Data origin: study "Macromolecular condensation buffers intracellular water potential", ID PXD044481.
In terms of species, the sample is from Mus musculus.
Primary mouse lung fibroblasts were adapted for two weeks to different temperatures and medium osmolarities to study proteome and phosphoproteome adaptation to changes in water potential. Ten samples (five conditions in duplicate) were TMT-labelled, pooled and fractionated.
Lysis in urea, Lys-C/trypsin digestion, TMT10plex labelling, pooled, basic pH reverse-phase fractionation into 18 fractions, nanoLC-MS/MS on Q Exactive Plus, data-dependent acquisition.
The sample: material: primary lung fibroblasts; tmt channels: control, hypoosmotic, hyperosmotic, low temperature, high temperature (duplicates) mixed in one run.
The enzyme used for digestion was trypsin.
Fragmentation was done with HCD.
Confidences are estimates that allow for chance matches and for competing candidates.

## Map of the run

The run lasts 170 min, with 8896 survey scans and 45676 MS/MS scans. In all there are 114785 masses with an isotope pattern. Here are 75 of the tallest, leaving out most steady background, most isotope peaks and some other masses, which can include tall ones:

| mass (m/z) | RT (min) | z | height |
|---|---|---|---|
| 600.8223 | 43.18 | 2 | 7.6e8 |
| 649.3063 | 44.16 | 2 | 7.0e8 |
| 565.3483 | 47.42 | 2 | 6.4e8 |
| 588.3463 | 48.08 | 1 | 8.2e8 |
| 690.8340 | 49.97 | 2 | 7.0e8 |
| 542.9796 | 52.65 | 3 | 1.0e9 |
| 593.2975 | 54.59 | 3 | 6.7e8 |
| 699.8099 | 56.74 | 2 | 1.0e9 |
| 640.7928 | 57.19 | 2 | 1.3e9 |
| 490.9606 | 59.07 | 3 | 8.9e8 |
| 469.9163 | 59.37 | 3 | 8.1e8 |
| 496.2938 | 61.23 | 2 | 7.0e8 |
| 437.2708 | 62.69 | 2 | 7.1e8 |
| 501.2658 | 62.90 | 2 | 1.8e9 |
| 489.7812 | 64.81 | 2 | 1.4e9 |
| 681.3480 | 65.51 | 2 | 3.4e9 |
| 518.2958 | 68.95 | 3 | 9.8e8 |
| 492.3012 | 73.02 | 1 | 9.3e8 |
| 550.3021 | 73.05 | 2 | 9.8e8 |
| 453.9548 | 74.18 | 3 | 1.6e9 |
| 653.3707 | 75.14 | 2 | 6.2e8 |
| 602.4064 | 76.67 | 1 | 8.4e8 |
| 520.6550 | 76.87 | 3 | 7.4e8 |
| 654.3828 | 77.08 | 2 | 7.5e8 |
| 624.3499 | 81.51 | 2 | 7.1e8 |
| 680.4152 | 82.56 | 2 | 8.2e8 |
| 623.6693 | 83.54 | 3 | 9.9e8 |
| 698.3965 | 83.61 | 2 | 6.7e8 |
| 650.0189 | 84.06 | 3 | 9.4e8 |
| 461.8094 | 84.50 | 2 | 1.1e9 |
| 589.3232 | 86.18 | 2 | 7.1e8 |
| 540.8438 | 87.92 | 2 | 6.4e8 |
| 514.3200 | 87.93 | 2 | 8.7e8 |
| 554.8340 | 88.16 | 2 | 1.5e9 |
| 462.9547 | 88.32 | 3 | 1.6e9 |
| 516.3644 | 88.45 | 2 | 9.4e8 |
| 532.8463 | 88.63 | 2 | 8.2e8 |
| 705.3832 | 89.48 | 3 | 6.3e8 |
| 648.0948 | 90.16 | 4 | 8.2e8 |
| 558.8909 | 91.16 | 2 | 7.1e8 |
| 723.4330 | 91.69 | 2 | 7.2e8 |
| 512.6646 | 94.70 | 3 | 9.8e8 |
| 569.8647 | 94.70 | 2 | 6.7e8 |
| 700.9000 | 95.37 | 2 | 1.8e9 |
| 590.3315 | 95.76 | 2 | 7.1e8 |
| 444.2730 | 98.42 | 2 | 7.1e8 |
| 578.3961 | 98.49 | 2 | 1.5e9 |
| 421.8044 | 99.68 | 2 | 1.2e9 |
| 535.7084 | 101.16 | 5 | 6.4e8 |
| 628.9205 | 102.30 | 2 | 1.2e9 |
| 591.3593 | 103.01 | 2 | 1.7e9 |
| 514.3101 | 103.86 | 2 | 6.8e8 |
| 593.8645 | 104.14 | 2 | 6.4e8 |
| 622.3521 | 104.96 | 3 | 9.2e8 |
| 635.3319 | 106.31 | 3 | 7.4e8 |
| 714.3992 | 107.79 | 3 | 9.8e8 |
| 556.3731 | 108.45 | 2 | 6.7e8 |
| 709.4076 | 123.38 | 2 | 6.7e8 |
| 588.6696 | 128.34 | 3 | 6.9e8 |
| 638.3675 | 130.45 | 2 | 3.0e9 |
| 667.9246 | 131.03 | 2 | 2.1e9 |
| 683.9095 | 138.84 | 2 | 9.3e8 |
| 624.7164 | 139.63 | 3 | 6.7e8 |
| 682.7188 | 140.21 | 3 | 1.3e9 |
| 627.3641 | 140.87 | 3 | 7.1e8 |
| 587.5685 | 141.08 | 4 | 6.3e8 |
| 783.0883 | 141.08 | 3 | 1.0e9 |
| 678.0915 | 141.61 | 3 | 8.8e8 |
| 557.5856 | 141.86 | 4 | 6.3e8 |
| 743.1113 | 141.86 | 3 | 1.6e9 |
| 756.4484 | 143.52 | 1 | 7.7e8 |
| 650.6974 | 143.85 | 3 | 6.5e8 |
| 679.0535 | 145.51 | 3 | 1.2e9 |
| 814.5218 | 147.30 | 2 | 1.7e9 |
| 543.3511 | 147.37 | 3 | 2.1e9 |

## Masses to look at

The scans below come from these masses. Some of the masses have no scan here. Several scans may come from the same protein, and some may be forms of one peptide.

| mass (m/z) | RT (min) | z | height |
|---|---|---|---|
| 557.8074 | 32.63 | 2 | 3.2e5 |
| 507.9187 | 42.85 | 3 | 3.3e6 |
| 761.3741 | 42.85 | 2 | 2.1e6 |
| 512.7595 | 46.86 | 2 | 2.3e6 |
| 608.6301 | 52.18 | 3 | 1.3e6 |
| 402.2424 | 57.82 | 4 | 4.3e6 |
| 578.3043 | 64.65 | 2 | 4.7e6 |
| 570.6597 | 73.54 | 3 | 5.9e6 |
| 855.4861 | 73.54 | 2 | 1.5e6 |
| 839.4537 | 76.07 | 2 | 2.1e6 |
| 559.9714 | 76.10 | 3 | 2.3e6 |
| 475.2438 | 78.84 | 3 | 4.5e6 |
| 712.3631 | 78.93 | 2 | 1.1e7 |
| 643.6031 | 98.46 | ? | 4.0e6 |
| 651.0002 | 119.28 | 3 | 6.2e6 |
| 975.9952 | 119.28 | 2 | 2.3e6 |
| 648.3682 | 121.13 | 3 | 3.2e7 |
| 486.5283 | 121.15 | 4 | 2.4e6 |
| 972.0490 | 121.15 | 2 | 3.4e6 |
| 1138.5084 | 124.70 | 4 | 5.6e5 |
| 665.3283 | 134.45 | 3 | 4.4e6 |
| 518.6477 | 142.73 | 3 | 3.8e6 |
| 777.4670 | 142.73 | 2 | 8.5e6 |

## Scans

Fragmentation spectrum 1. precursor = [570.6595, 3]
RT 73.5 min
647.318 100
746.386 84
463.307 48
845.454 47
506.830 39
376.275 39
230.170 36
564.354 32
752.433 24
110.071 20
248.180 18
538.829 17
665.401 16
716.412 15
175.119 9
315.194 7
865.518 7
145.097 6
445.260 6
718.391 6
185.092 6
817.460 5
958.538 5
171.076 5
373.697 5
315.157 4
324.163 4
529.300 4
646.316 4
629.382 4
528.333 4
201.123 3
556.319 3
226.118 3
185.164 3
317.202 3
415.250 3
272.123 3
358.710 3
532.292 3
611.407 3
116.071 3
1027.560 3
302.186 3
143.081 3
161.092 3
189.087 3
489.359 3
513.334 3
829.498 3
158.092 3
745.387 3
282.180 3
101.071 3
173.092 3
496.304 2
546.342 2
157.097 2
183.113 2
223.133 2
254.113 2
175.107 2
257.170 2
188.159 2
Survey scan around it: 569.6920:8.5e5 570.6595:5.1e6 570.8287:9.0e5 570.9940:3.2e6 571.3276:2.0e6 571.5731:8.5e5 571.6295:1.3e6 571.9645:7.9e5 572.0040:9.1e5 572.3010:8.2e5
Marked peaks: 376.275: y(1) | 463.307: y(2) | 564.354: y(3) | 665.401: y(4) | 752.433: y(5) | 865.518: y(6) | 317.202: b(1) | 445.260: b(2) | 532.292: b(3) | 647.318: b(4) | 746.386: b(5) | 845.454: b(6) | 958.538: b(7) | 546.342: y(3)-H2O | 1027.560: b(8)-H2O | 718.391: a(5) | 817.460: a(6) | 161.092: int(ST-CO) | 171.076: int(ST-H2O) | 183.113: int(LS-H2O) | 189.087: int(ST) | 201.123: int(LS) | 101.071: imm. Q | 230.170: tag ion
Assignment: (+229.16)-SQSDVVLSTTSK(+229.16) 99%
Protein: Aftiphilin (Aftph, Q80WT5)

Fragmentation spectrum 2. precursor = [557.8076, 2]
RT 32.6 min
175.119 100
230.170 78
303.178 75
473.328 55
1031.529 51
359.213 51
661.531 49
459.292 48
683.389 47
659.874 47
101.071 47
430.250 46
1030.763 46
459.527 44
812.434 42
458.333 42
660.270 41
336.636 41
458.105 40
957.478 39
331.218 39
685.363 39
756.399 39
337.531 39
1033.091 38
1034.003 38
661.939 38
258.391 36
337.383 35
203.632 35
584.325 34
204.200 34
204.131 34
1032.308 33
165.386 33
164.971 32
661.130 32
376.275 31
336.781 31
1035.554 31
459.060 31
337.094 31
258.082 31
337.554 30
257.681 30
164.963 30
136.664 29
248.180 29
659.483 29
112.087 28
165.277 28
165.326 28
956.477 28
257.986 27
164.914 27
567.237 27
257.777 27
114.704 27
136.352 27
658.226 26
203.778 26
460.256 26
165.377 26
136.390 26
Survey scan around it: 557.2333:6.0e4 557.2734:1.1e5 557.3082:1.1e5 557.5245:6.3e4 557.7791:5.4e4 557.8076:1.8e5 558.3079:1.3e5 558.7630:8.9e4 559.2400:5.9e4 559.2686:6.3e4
Marked peaks: 175.119: y(1) | 303.178: y(2) | 685.363: y(6) | 756.399: y(7) | 359.213: b(1) | 430.250: b(2) | 584.325: b(4) | 683.389: b(5) | 812.434: b(6) | 331.218: a(1) | 101.071: imm. Q | 112.087: imm. R-NH3 | 230.170: tag ion
Assignment: (+229.16)-EAPGVEQR 99%
Protein: F-BAR and double SH3 domains protein 1 (Fchsd1, Q6PFY1)

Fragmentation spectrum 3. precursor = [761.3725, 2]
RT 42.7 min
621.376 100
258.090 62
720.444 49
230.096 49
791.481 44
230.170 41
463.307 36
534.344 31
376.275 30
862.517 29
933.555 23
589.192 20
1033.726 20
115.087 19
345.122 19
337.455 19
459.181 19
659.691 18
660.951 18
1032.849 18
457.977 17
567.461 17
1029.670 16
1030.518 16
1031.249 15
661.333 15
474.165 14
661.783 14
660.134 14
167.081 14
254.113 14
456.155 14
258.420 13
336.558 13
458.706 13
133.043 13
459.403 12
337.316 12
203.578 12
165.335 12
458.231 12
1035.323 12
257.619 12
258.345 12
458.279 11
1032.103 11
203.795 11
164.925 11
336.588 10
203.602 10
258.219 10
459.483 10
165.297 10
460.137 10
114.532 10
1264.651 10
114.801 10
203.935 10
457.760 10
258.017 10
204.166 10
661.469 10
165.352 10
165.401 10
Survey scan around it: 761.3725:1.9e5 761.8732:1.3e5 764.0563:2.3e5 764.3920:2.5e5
Marked peaks: 376.275: y(1) | 463.307: y(2) | 534.344: y(3) | 621.376: y(4) | 720.444: y(5) | 791.481: y(6) | 862.517: y(7) | 933.555: y(8) | 1264.651: y(11) | 258.090: b(2) | 345.122: b(3) | 474.165: b(4) | 589.192: b(5) | 458.279: y(8)-H2O++ | 456.155: b(4)-H2O | 230.096: a(2) | 133.043: imm. C(cam) | 230.170: tag ion
Assignment: PC(+57.02)SEDAAAVSASK(+229.16) 99%
Protein: Deoxyuridine 5'-triphosphate nucleotidohydrolase (Dut, Q9CQ43)

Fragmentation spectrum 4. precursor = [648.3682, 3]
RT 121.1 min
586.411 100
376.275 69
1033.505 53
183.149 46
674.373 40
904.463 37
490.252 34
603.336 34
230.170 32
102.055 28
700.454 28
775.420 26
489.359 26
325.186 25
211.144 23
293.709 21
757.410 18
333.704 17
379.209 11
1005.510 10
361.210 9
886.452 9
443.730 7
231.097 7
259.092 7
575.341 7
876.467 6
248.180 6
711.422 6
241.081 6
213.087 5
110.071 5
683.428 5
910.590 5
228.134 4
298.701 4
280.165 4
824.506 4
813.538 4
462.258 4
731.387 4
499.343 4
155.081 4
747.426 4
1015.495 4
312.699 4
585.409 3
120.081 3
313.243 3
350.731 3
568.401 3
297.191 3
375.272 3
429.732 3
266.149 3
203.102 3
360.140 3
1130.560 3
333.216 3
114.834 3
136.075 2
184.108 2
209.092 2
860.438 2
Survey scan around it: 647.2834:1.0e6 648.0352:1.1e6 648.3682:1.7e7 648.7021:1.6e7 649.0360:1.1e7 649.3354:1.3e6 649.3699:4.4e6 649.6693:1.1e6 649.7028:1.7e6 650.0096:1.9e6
Marked peaks: 376.275: y(1) | 489.359: y(2) | 586.411: y(3) | 293.709: y(3)++ | 700.454: y(4) | 350.731: y(4)++ | 813.538: y(5) | 910.590: y(6) | 361.210: b(1) | 490.252: b(2) | 603.336: b(3) | 674.373: b(4) | 775.420: b(5) | 904.463: b(6) | 1033.505: b(7) | 1130.560: b(8) | 568.401: y(3)-H2O | 683.428: y(4)-NH3 | 757.410: b(5)-H2O | 886.452: b(6)-H2O | 1015.495: b(7)-H2O | 333.216: a(1) | 462.258: a(2) | 575.341: a(3) | 747.426: a(5) | 876.467: a(6) | 1005.510: a(7) | 183.149: int(PL-CO) | 203.102: int(TE-CO) | 211.144: int(PL) | 213.087: int(TE-H2O) | 228.134: int(LN) | 231.097: int(TE) | 241.081: int(EE-H2O) | 259.092: int(EE) | 325.186: int(PLN) | 360.140: int(TEE) | 102.055: imm. E | 230.170: tag ion
Assignment: (+229.16)-MEIATEEPLNPIK(+229.16) 99%
Protein: Inorganic pyrophosphatase 2, mitochondrial (Ppa2, Q91VM9)

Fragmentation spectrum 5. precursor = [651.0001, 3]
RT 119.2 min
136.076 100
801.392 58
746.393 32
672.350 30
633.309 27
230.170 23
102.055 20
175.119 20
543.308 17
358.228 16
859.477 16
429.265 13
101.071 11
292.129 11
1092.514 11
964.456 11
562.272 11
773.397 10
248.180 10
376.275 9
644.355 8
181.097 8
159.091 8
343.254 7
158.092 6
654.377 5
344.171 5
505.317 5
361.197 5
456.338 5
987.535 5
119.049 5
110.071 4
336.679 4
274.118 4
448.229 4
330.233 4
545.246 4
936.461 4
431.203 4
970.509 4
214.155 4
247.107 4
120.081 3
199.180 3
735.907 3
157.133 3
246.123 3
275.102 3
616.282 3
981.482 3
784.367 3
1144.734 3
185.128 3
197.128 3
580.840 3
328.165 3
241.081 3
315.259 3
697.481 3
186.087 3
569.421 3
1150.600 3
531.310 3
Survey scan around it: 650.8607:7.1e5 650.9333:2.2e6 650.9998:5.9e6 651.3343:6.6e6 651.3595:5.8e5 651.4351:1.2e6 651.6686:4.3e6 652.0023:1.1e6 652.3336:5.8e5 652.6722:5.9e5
Marked peaks: 175.119: y(1) | 361.197: y(2) | 448.229: y(3) | 562.272: y(4) | 633.309: y(5) | 746.393: y(6) | 859.477: y(7) | 987.535: y(8) | 1150.600: y(9) | 358.228: b(1) | 429.265: b(2) | 543.308: b(3) | 672.350: b(4) | 801.392: b(5) | 964.456: b(6) | 1092.514: b(7) | 158.092: y(1)-NH3 | 344.171: y(2)-NH3 | 431.203: y(3)-NH3 | 545.246: y(4)-NH3 | 616.282: y(5)-NH3 | 970.509: y(8)-NH3 | 784.367: b(5)-NH3 | 330.233: a(1) | 644.355: a(4) | 773.397: a(5) | 936.461: a(6) | 157.133: int(LA-CO) | 185.128: int(LA) | 186.087: int(AN) | 246.123: int(SW-CO) | 274.118: int(SW) | 292.129: int(YQ) | 101.071: imm. Q | 102.055: imm. E | 136.076: imm. Y | 159.091: imm. W | 230.170: tag ion
Assignment: (+229.16)-QANEEYQILANSWR 99%
Protein: Dolichyl-diphosphooligosaccharide--protein glycosyltransferase subunit TUSC3 (Tusc3, Q8BTV1)

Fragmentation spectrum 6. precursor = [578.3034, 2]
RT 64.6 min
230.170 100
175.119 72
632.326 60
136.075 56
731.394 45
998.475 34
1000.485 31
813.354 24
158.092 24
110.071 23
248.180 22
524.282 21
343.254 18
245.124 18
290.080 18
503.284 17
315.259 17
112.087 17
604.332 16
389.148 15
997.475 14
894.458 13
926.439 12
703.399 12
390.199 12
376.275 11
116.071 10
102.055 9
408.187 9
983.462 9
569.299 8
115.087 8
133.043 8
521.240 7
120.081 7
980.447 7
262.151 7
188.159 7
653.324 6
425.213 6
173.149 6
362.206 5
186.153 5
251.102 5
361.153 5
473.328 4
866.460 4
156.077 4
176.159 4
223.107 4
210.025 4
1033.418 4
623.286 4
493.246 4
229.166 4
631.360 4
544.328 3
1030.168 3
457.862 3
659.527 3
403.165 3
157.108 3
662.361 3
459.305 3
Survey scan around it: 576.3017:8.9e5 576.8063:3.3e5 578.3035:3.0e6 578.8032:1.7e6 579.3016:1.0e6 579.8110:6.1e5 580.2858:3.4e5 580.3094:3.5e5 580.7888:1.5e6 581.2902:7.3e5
Marked peaks: 175.119: y(1) | 262.151: y(2) | 425.213: y(3) | 524.282: y(4) | 653.324: y(5) | 813.354: y(6) | 343.254: b(1) | 503.284: b(2) | 632.326: b(3) | 731.394: b(4) | 894.458: b(5) | 157.108: y(1)-H2O | 158.092: y(1)-NH3 | 245.124: y(2)-NH3 | 408.187: y(3)-NH3 | 315.259: a(1) | 604.332: a(3) | 703.399: a(4) | 866.460: a(5) | 569.299: parent-H2O++ | 223.107: int(YS-CO) | 251.102: int(YS) | 290.080: int(C(+57.02)E) | 389.148: int(C(+57.02)EV) | 102.055: imm. E | 112.087: imm. R-NH3 | 133.043: imm. C(cam) | 136.075: imm. Y | 230.170: tag ion
Assignment: (+229.16)-IC(+57.02)EVYSR 99%
Protein: Rho guanine nucleotide exchange factor 11 (Arhgef11, Q68FM7)

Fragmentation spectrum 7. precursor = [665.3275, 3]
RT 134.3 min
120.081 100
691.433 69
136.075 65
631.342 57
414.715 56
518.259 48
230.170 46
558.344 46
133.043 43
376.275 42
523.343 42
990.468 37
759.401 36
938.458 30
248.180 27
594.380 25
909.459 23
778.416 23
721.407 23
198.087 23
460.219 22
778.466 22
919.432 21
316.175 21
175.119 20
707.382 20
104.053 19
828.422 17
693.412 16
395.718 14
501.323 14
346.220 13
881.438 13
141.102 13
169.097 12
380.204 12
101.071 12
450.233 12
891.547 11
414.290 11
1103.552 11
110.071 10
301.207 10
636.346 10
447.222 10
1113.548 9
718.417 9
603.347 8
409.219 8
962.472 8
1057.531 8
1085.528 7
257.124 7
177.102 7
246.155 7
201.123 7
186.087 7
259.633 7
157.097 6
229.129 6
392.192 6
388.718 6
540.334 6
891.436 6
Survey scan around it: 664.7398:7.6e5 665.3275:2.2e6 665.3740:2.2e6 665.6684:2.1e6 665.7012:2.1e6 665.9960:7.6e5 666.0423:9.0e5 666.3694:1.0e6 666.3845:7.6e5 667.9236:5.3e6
Marked peaks: 175.119: y(1) | 246.155: y(2) | 409.219: y(3) | 636.346: y(5) | 707.382: y(6) | 778.416: y(7) | 909.459: y(8) | 1113.548: y(10) | 301.207: b(1) | 414.290: b(2) | 501.323: b(3) | 558.344: b(4) | 721.407: b(5) | 881.438: b(6) | 938.458: b(7) | 1085.528: b(8) | 229.129: y(2)-NH3 | 392.192: y(3)-NH3 | 540.334: b(4)-H2O | 693.412: a(5) | 1057.531: a(8) | 257.124: int(AAN) | 104.053: imm. M | 120.081: imm. F | 133.043: imm. C(cam) | 136.075: imm. Y | 230.170: tag ion
Assignment: (+229.16)-ALSGYC(+57.02)GFMAANLYAR 90%
Protein: Coatomer subunit beta (Copb1, Q9JIF7)
Likely interfering peptide: (+229.16)-GC(+57.02)ALQC(+57.02)AILSPAFK(+229.16) (3+), giving 376.275: y(1) | 447.222: b(2) | 518.259: b(3) | 523.343: y(2) | 594.380: y(3) | 631.342: b(4) | 691.433: y(4) | 759.401: b(5) | 778.466: y(5) | 891.547: y(6) | 919.432: b(6) | 990.468: b(7) | 1103.552: b(8)

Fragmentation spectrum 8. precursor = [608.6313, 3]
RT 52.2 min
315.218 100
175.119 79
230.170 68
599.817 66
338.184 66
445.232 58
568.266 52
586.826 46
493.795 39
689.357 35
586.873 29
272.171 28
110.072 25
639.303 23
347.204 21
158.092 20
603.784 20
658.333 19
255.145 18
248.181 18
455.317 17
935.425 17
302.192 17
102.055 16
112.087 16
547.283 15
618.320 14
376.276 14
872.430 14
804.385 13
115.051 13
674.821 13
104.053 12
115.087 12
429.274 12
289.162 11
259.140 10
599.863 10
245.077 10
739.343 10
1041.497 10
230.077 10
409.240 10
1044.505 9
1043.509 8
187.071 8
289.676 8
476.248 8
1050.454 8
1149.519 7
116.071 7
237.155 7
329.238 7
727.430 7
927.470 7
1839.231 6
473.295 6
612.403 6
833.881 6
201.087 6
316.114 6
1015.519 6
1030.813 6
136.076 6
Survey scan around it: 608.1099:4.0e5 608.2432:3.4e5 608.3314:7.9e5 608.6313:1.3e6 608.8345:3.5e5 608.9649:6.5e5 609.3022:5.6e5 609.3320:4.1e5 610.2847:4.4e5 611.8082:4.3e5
Marked peaks: 175.119: y(1) | 347.204: y(3) | 476.248: y(4) | 547.283: y(5) | 618.320: y(6) | 689.357: y(7) | 804.385: y(8) | 935.425: y(9) | 1050.454: y(10) | 1149.519: y(11) | 237.155: b(2)++ | 338.184: b(4)++ | 445.232: b(6)++ | 568.266: b(8)++ | 603.784: b(9)++ | 639.303: b(10)++ | 674.821: b(11)++ | 739.343: b(12)++ | 158.092: y(1)-NH3 | 259.140: y(2)-NH3 | 658.333: b(4)-NH3 | 872.430: b(6)-NH3 | 187.071: int(DA) | 201.087: int(AE) | 102.055: imm. E | 104.053: imm. M | 112.087: imm. R-NH3 | 230.170: tag ion
Assignment: (+229.16)-SRSDVDMDAAAEATR 99%
Protein: Rho guanine nucleotide exchange factor 11 (Arhgef11, Q68FM7)

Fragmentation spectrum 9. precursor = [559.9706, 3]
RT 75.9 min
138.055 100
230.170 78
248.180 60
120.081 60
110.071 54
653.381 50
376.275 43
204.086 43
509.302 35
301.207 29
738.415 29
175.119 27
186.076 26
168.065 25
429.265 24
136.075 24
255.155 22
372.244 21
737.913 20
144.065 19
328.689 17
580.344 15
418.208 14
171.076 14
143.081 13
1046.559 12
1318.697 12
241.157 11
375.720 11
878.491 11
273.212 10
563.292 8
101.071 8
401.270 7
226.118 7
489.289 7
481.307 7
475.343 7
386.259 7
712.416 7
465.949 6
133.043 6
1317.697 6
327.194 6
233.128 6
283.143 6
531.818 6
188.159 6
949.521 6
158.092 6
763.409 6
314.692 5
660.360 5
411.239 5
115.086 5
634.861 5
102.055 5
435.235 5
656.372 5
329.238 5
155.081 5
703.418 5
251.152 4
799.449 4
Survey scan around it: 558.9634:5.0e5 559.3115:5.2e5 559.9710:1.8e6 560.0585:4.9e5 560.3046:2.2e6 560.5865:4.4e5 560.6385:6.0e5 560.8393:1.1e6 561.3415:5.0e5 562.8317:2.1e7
Marked peaks: 175.119: y(1) | 435.235: y(3) | 563.292: y(5) | 763.409: y(7) | 1046.559: y(10) | 301.207: b(1) | 429.265: b(2) | 712.416: b(5) | 799.449: b(6) | 158.092: y(1)-NH3 | 418.208: y(3)-NH3 | 273.212: a(1) | 401.270: a(2) | 138.055: HexNAc fragment | 144.065: HexNAc fragment | 168.065: HexNAc-2H2O | 186.076: HexNAc-H2O | 204.086: HexNAc | 737.913: Y0++ | 226.118: int(GAP) | 101.071: imm. Q | 136.075: imm. Y | 230.170: tag ion | 738.415: Y0++ 13C
Assignment: (+229.16)-AQPSVSLGAPYR with O-linked sugar of composition HexNAc1 (+203.079 Da) (unlocalised) 90%
Protein: RNA-binding protein 14 (Rbm14, Q8C2Q3)

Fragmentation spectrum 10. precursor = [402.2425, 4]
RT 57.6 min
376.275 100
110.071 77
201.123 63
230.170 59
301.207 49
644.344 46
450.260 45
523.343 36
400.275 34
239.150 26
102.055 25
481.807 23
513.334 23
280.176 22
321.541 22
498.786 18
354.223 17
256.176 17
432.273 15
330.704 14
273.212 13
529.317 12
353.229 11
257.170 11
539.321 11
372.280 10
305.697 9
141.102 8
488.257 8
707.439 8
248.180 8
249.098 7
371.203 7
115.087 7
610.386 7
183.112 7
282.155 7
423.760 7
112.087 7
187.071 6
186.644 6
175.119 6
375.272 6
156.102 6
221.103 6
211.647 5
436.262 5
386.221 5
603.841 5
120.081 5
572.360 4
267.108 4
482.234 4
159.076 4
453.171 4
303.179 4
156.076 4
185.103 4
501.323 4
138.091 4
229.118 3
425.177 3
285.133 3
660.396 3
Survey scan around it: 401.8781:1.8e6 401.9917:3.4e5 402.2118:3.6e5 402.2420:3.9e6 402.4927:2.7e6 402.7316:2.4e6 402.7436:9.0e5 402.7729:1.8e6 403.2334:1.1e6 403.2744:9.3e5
Marked peaks: 376.275: y(1) | 513.334: y(2) | 257.170: y(2)++ | 610.386: y(3) | 305.697: y(3)++ | 707.439: y(4) | 354.223: y(4)++ | 432.273: y(5)++ | 481.807: y(6)++ | 321.541: y(6)+++ | 539.321: y(7)++ | 603.841: y(8)++ | 301.207: b(1) | 400.275: b(2) | 529.317: b(3) | 644.344: b(4) | 450.260: b(6)++ | 498.786: b(7)++ | 423.760: y(5)-NH3++ | 273.212: a(1) | 372.280: a(2) | 501.323: a(3) | 201.123: int(VE-CO) | 229.118: int(VE) | 256.176: int(VR) | 353.229: int(VRP) | 371.203: int(DVR) | 102.055: imm. E | 110.071: imm. H | 112.087: imm. R-NH3 | 230.170: tag ion
Assignment: (+229.16)-AVEDVRPPHK(+229.16) 99%
Protein: Mitogen-activated protein kinase kinase kinase kinase 4 (Map4k4, P97820)

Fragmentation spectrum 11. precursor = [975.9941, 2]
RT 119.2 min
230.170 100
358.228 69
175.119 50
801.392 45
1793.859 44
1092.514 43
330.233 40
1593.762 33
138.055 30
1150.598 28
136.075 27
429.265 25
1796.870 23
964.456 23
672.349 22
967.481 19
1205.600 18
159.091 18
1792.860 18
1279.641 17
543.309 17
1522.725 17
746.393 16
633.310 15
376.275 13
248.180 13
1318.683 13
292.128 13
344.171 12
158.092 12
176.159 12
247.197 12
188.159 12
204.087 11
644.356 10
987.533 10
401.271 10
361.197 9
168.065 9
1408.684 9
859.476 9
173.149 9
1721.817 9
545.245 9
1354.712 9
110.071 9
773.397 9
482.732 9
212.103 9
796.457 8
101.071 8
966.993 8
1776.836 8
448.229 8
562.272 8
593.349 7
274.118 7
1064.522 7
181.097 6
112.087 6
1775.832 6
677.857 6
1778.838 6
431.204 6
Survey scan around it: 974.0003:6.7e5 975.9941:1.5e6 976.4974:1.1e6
Same neutral mass as scan 5, at another charge and at about the same time. The peaks in common include scan 5's y(2), y(3), y(4), y(5), y(6), y(7), y(8) and y(9).
Marked peaks: 175.119: y(1) | 361.197: y(2) | 448.229: y(3) | 562.272: y(4) | 633.310: y(5) | 746.393: y(6) | 859.476: y(7) | 987.533: y(8) | 1150.598: y(9) | 1279.641: y(10) | 1408.684: y(11) | 1522.725: y(12) | 1593.762: y(13) | 358.228: b(1) | 429.265: b(2) | 543.309: b(3) | 672.349: b(4) | 801.392: b(5) | 964.456: b(6) | 1092.514: b(7) | 1205.600: b(8) | 1318.683: b(9) | 158.092: y(1)-NH3 | 344.171: y(2)-NH3 | 431.204: y(3)-NH3 | 545.245: y(4)-NH3 | 330.233: a(1) | 401.271: a(2) | 644.356: a(4) | 773.397: a(5) | 1064.522: a(7) | 966.993: parent-H2O++ | 967.481: parent-NH3++ | 274.118: int(SW) | 292.128: int(YQ) | 101.071: imm. Q | 112.087: imm. R-NH3 | 136.075: imm. Y | 159.091: imm. W | 230.170: tag ion
Assignment: (+229.16)-QANEEYQILANSWR 99%
Protein: Dolichyl-diphosphooligosaccharide--protein glycosyltransferase subunit TUSC3 (Tusc3, Q8BTV1)

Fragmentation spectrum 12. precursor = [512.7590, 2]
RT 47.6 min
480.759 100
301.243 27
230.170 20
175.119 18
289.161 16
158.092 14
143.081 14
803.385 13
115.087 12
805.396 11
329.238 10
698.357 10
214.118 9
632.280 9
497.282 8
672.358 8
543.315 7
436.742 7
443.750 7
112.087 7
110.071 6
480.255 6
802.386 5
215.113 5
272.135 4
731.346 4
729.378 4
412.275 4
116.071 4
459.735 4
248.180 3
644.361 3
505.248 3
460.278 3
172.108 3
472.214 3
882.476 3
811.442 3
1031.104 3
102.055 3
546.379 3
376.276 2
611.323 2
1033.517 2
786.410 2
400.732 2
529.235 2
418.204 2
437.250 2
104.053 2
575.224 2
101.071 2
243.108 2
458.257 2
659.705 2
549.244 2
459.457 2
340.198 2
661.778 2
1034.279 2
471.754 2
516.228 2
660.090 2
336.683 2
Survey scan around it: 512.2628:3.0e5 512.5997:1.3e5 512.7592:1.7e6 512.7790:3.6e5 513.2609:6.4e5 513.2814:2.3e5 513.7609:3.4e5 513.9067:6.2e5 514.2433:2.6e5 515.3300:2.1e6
Marked peaks: 175.119: y(1) | 289.161: y(3) | 418.204: y(4) | 549.244: y(5) | 329.238: b(1) | 158.092: y(1)-NH3 | 215.113: y(2)-NH3 | 272.135: y(3)-NH3 | 632.280: y(6)-CH4SO | 412.275: b(2)-CH4SO | 543.315: b(3)-CH4SO | 672.358: b(4)-CH4SO | 729.378: b(5)-CH4SO | 301.243: a(1) | 480.759: parent-CH4SO++ | 102.055: imm. E | 104.053: imm. M | 112.087: imm. R-NH3 | 230.170: tag ion
Assignment: (+229.16)-VM(+15.99)MEGGR 60% or (+229.16)-VMM(+15.99)EGGR 40%
The peaks do not settle the modification site.
Protein: Polyadenylate-binding protein 1 (Pabpc1, P29341)

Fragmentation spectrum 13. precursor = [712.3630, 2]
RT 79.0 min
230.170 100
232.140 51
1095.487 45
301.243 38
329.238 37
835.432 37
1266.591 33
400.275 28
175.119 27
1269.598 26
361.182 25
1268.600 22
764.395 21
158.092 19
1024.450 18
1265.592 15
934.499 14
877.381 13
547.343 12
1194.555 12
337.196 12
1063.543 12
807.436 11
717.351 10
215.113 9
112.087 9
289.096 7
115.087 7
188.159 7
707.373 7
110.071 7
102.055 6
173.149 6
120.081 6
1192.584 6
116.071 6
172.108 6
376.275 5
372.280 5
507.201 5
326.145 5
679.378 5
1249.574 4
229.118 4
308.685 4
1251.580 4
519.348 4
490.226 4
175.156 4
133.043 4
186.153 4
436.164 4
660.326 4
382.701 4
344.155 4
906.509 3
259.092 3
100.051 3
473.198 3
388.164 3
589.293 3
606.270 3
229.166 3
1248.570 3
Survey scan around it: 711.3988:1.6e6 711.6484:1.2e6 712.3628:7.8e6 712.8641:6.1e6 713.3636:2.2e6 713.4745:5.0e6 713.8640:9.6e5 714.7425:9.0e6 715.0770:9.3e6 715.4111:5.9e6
Marked peaks: 175.119: y(1) | 232.140: y(2) | 361.182: y(3) | 490.226: y(4) | 589.293: y(5) | 660.326: y(6) | 717.351: y(7) | 877.381: y(8) | 1024.450: y(9) | 1095.487: y(10) | 329.238: b(1) | 400.275: b(2) | 547.343: b(3) | 707.373: b(4) | 764.395: b(5) | 835.432: b(6) | 934.499: b(7) | 1063.543: b(8) | 1192.584: b(9) | 158.092: y(1)-NH3 | 215.113: y(2)-NH3 | 344.155: y(3)-NH3 | 473.198: y(4)-NH3 | 301.243: a(1) | 372.280: a(2) | 519.348: a(3) | 679.378: a(4) | 807.436: a(6) | 906.509: a(7) | 229.118: int(VE) | 259.092: int(EE) | 289.096: int(C(+57.02)GA) | 388.164: int(C(+57.02)GAV) | 436.164: int(AFC(+57.02)G) | 102.055: imm. E | 112.087: imm. R-NH3 | 120.081: imm. F | 133.043: imm. C(cam) | 230.170: tag ion
Assignment: (+229.16)-VAFC(+57.02)GAVEEGR 99%
Protein: Aldehyde dehydrogenase family 16 member A1 (Aldh16a1, Q571I9)

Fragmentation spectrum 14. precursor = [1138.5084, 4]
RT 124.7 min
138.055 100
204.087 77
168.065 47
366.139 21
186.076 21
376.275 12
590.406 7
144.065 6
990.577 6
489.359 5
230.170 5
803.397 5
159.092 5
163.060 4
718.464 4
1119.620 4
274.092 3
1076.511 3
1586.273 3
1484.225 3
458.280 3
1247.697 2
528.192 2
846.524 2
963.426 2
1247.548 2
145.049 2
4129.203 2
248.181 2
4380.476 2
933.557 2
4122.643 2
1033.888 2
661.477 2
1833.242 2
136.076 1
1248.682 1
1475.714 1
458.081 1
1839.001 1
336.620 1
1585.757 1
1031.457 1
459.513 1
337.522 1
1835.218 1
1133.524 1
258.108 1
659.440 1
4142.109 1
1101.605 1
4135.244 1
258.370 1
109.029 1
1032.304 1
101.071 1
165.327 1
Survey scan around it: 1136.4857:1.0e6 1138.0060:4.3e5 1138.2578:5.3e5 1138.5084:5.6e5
Marked peaks: 376.275: y(1) | 489.359: y(2) | 590.406: y(3) | 718.464: y(4) | 846.524: y(5) | 933.557: y(6) | 990.577: y(7) | 1119.620: y(8) | 458.280: b(2) | 803.397: b(5) | 963.426: b(6) | 1076.511: b(7) | 1133.524: b(8) | 1101.605: y(8)-H2O | 138.055: HexNAc fragment | 144.065: HexNAc fragment | 168.065: HexNAc-2H2O | 186.076: HexNAc-H2O | 204.087: HexNAc | 366.139: HexHexNAc | 528.192: Hex2HexNAc | 1484.225: Y0++ | 1585.757: Y1++ | 258.108: int(QE) | 101.071: imm. Q | 159.092: imm. W | 230.170: tag ion
Assignment: (+229.16)-LDETDC(+57.02)LGN(+1581.56)WTWQEGSQQTLK(+229.16) picked at isotope +2 90%
Protein: Intercellular adhesion molecule 1 (Icam1, P13597)

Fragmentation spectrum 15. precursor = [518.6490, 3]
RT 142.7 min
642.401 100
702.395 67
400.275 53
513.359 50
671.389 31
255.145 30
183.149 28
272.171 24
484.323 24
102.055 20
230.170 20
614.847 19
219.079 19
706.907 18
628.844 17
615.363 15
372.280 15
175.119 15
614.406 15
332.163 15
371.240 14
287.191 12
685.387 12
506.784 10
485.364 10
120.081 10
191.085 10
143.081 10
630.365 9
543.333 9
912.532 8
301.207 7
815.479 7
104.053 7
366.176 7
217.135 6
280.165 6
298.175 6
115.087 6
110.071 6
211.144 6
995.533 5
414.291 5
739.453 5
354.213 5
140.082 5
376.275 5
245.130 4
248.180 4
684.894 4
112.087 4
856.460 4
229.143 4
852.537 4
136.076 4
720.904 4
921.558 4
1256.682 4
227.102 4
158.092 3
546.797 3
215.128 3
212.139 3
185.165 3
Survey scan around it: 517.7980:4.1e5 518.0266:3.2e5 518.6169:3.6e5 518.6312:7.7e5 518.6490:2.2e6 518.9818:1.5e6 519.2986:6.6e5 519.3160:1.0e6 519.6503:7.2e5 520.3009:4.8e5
Marked peaks: 175.119: y(1) | 272.171: y(2) | 371.240: y(3) | 484.323: y(4) | 615.363: y(5) | 702.395: y(6) | 815.479: y(7) | 912.532: y(8) | 287.191: b(1) | 400.275: b(2) | 513.359: b(3) | 642.401: b(4) | 739.453: b(5) | 852.537: b(6) | 158.092: y(1)-NH3 | 255.145: y(2)-NH3 | 354.213: y(3)-NH3 | 921.558: b(7)-H2O | 372.280: a(2) | 485.364: a(3) | 614.406: a(4) | 183.149: int(PI-CO) | 191.085: int(SM-CO) | 211.144: int(PI) | 217.135: int(MI-CO) | 219.079: int(SM) | 227.102: int(EP) | 245.130: int(MI) | 280.165: int(PIS-H2O) | 298.175: int(PIS) | 332.163: int(ISM) | 102.055: imm. E | 104.053: imm. M | 112.087: imm. R-NH3 | 230.170: tag ion
Assignment: (+229.16)-GLIEPISMIVPR 99%
Protein: Coronin-2B (Coro2b, Q8BH44)

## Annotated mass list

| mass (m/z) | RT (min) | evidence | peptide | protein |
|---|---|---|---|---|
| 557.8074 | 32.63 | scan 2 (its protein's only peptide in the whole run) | (+229.16)-EAPGVEQR | Fchsd1 (rests on one peptide) |
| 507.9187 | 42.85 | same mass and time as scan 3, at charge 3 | PC(+57.02)SEDAAAVSASK(+229.16) | Dut |
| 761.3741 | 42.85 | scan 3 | PC(+57.02)SEDAAAVSASK(+229.16) | Dut |
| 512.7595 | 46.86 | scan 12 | (+229.16)-VM(+15.99)MEGGR (site uncertain) | Pabpc1 |
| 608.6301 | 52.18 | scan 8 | (+229.16)-SRSDVDMDAAAEATR | Arhgef11 |
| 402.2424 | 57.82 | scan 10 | (+229.16)-AVEDVRPPHK(+229.16) | Map4k4 |
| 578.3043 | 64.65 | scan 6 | (+229.16)-IC(+57.02)EVYSR | Arhgef11 |
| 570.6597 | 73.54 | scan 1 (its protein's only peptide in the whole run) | (+229.16)-SQSDVVLSTTSK(+229.16) | Aftph (rests on one peptide) |
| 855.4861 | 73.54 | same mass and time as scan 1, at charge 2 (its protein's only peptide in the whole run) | (+229.16)-SQSDVVLSTTSK(+229.16) | Aftph (rests on one peptide) |
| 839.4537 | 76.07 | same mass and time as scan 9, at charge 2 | (+229.16)-AQPSVSLGAPYR + O-linked sugar of composition HexNAc1 (+203.079 Da) (site open) | Rbm14 |
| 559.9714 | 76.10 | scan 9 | (+229.16)-AQPSVSLGAPYR, carrying O-linked sugar of composition HexNAc1 (+203.079 Da) at an undetermined site | Rbm14 |
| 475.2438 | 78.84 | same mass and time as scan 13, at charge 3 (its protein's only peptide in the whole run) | (+229.16)-VAFC(+57.02)GAVEEGR | Aldh16a1 (rests on one peptide) |
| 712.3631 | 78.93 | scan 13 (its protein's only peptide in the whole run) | (+229.16)-VAFC(+57.02)GAVEEGR | Aldh16a1 (rests on one peptide) |
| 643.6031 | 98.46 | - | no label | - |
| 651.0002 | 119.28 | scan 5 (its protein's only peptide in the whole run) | (+229.16)-QANEEYQILANSWR | Tusc3 (rests on one peptide) |
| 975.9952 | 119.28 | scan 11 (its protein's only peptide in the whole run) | (+229.16)-QANEEYQILANSWR | Tusc3 (rests on one peptide) |
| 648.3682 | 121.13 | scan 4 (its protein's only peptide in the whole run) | (+229.16)-MEIATEEPLNPIK(+229.16) | Ppa2 (rests on one peptide) |
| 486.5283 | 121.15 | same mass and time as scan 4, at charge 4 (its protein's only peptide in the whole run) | (+229.16)-MEIATEEPLNPIK(+229.16) | Ppa2 (rests on one peptide) |
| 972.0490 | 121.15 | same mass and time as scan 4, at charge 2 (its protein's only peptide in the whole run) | (+229.16)-MEIATEEPLNPIK(+229.16) | Ppa2 (rests on one peptide) |
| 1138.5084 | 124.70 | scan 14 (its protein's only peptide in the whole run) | (+229.16)-LDETDC(+57.02)LGN(+1581.56)WTWQEGSQQTLK(+229.16) picked at isotope +2 | Icam1 (rests on one peptide) |
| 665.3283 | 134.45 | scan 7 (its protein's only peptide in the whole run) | (+229.16)-ALSGYC(+57.02)GFMAANLYAR | Copb1 (rests on one peptide) |
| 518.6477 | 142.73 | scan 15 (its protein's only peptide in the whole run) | (+229.16)-GLIEPISMIVPR | Coro2b (rests on one peptide) |
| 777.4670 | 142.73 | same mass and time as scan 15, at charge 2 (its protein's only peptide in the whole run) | (+229.16)-GLIEPISMIVPR | Coro2b (rests on one peptide) |

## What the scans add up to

- Scans 6 and 8: 2 peptides of Rho guanine nucleotide exchange factor 11 (Arhgef11, Q68FM7). These scans cover residues 196-202 and 663-677 of its 1552 residues.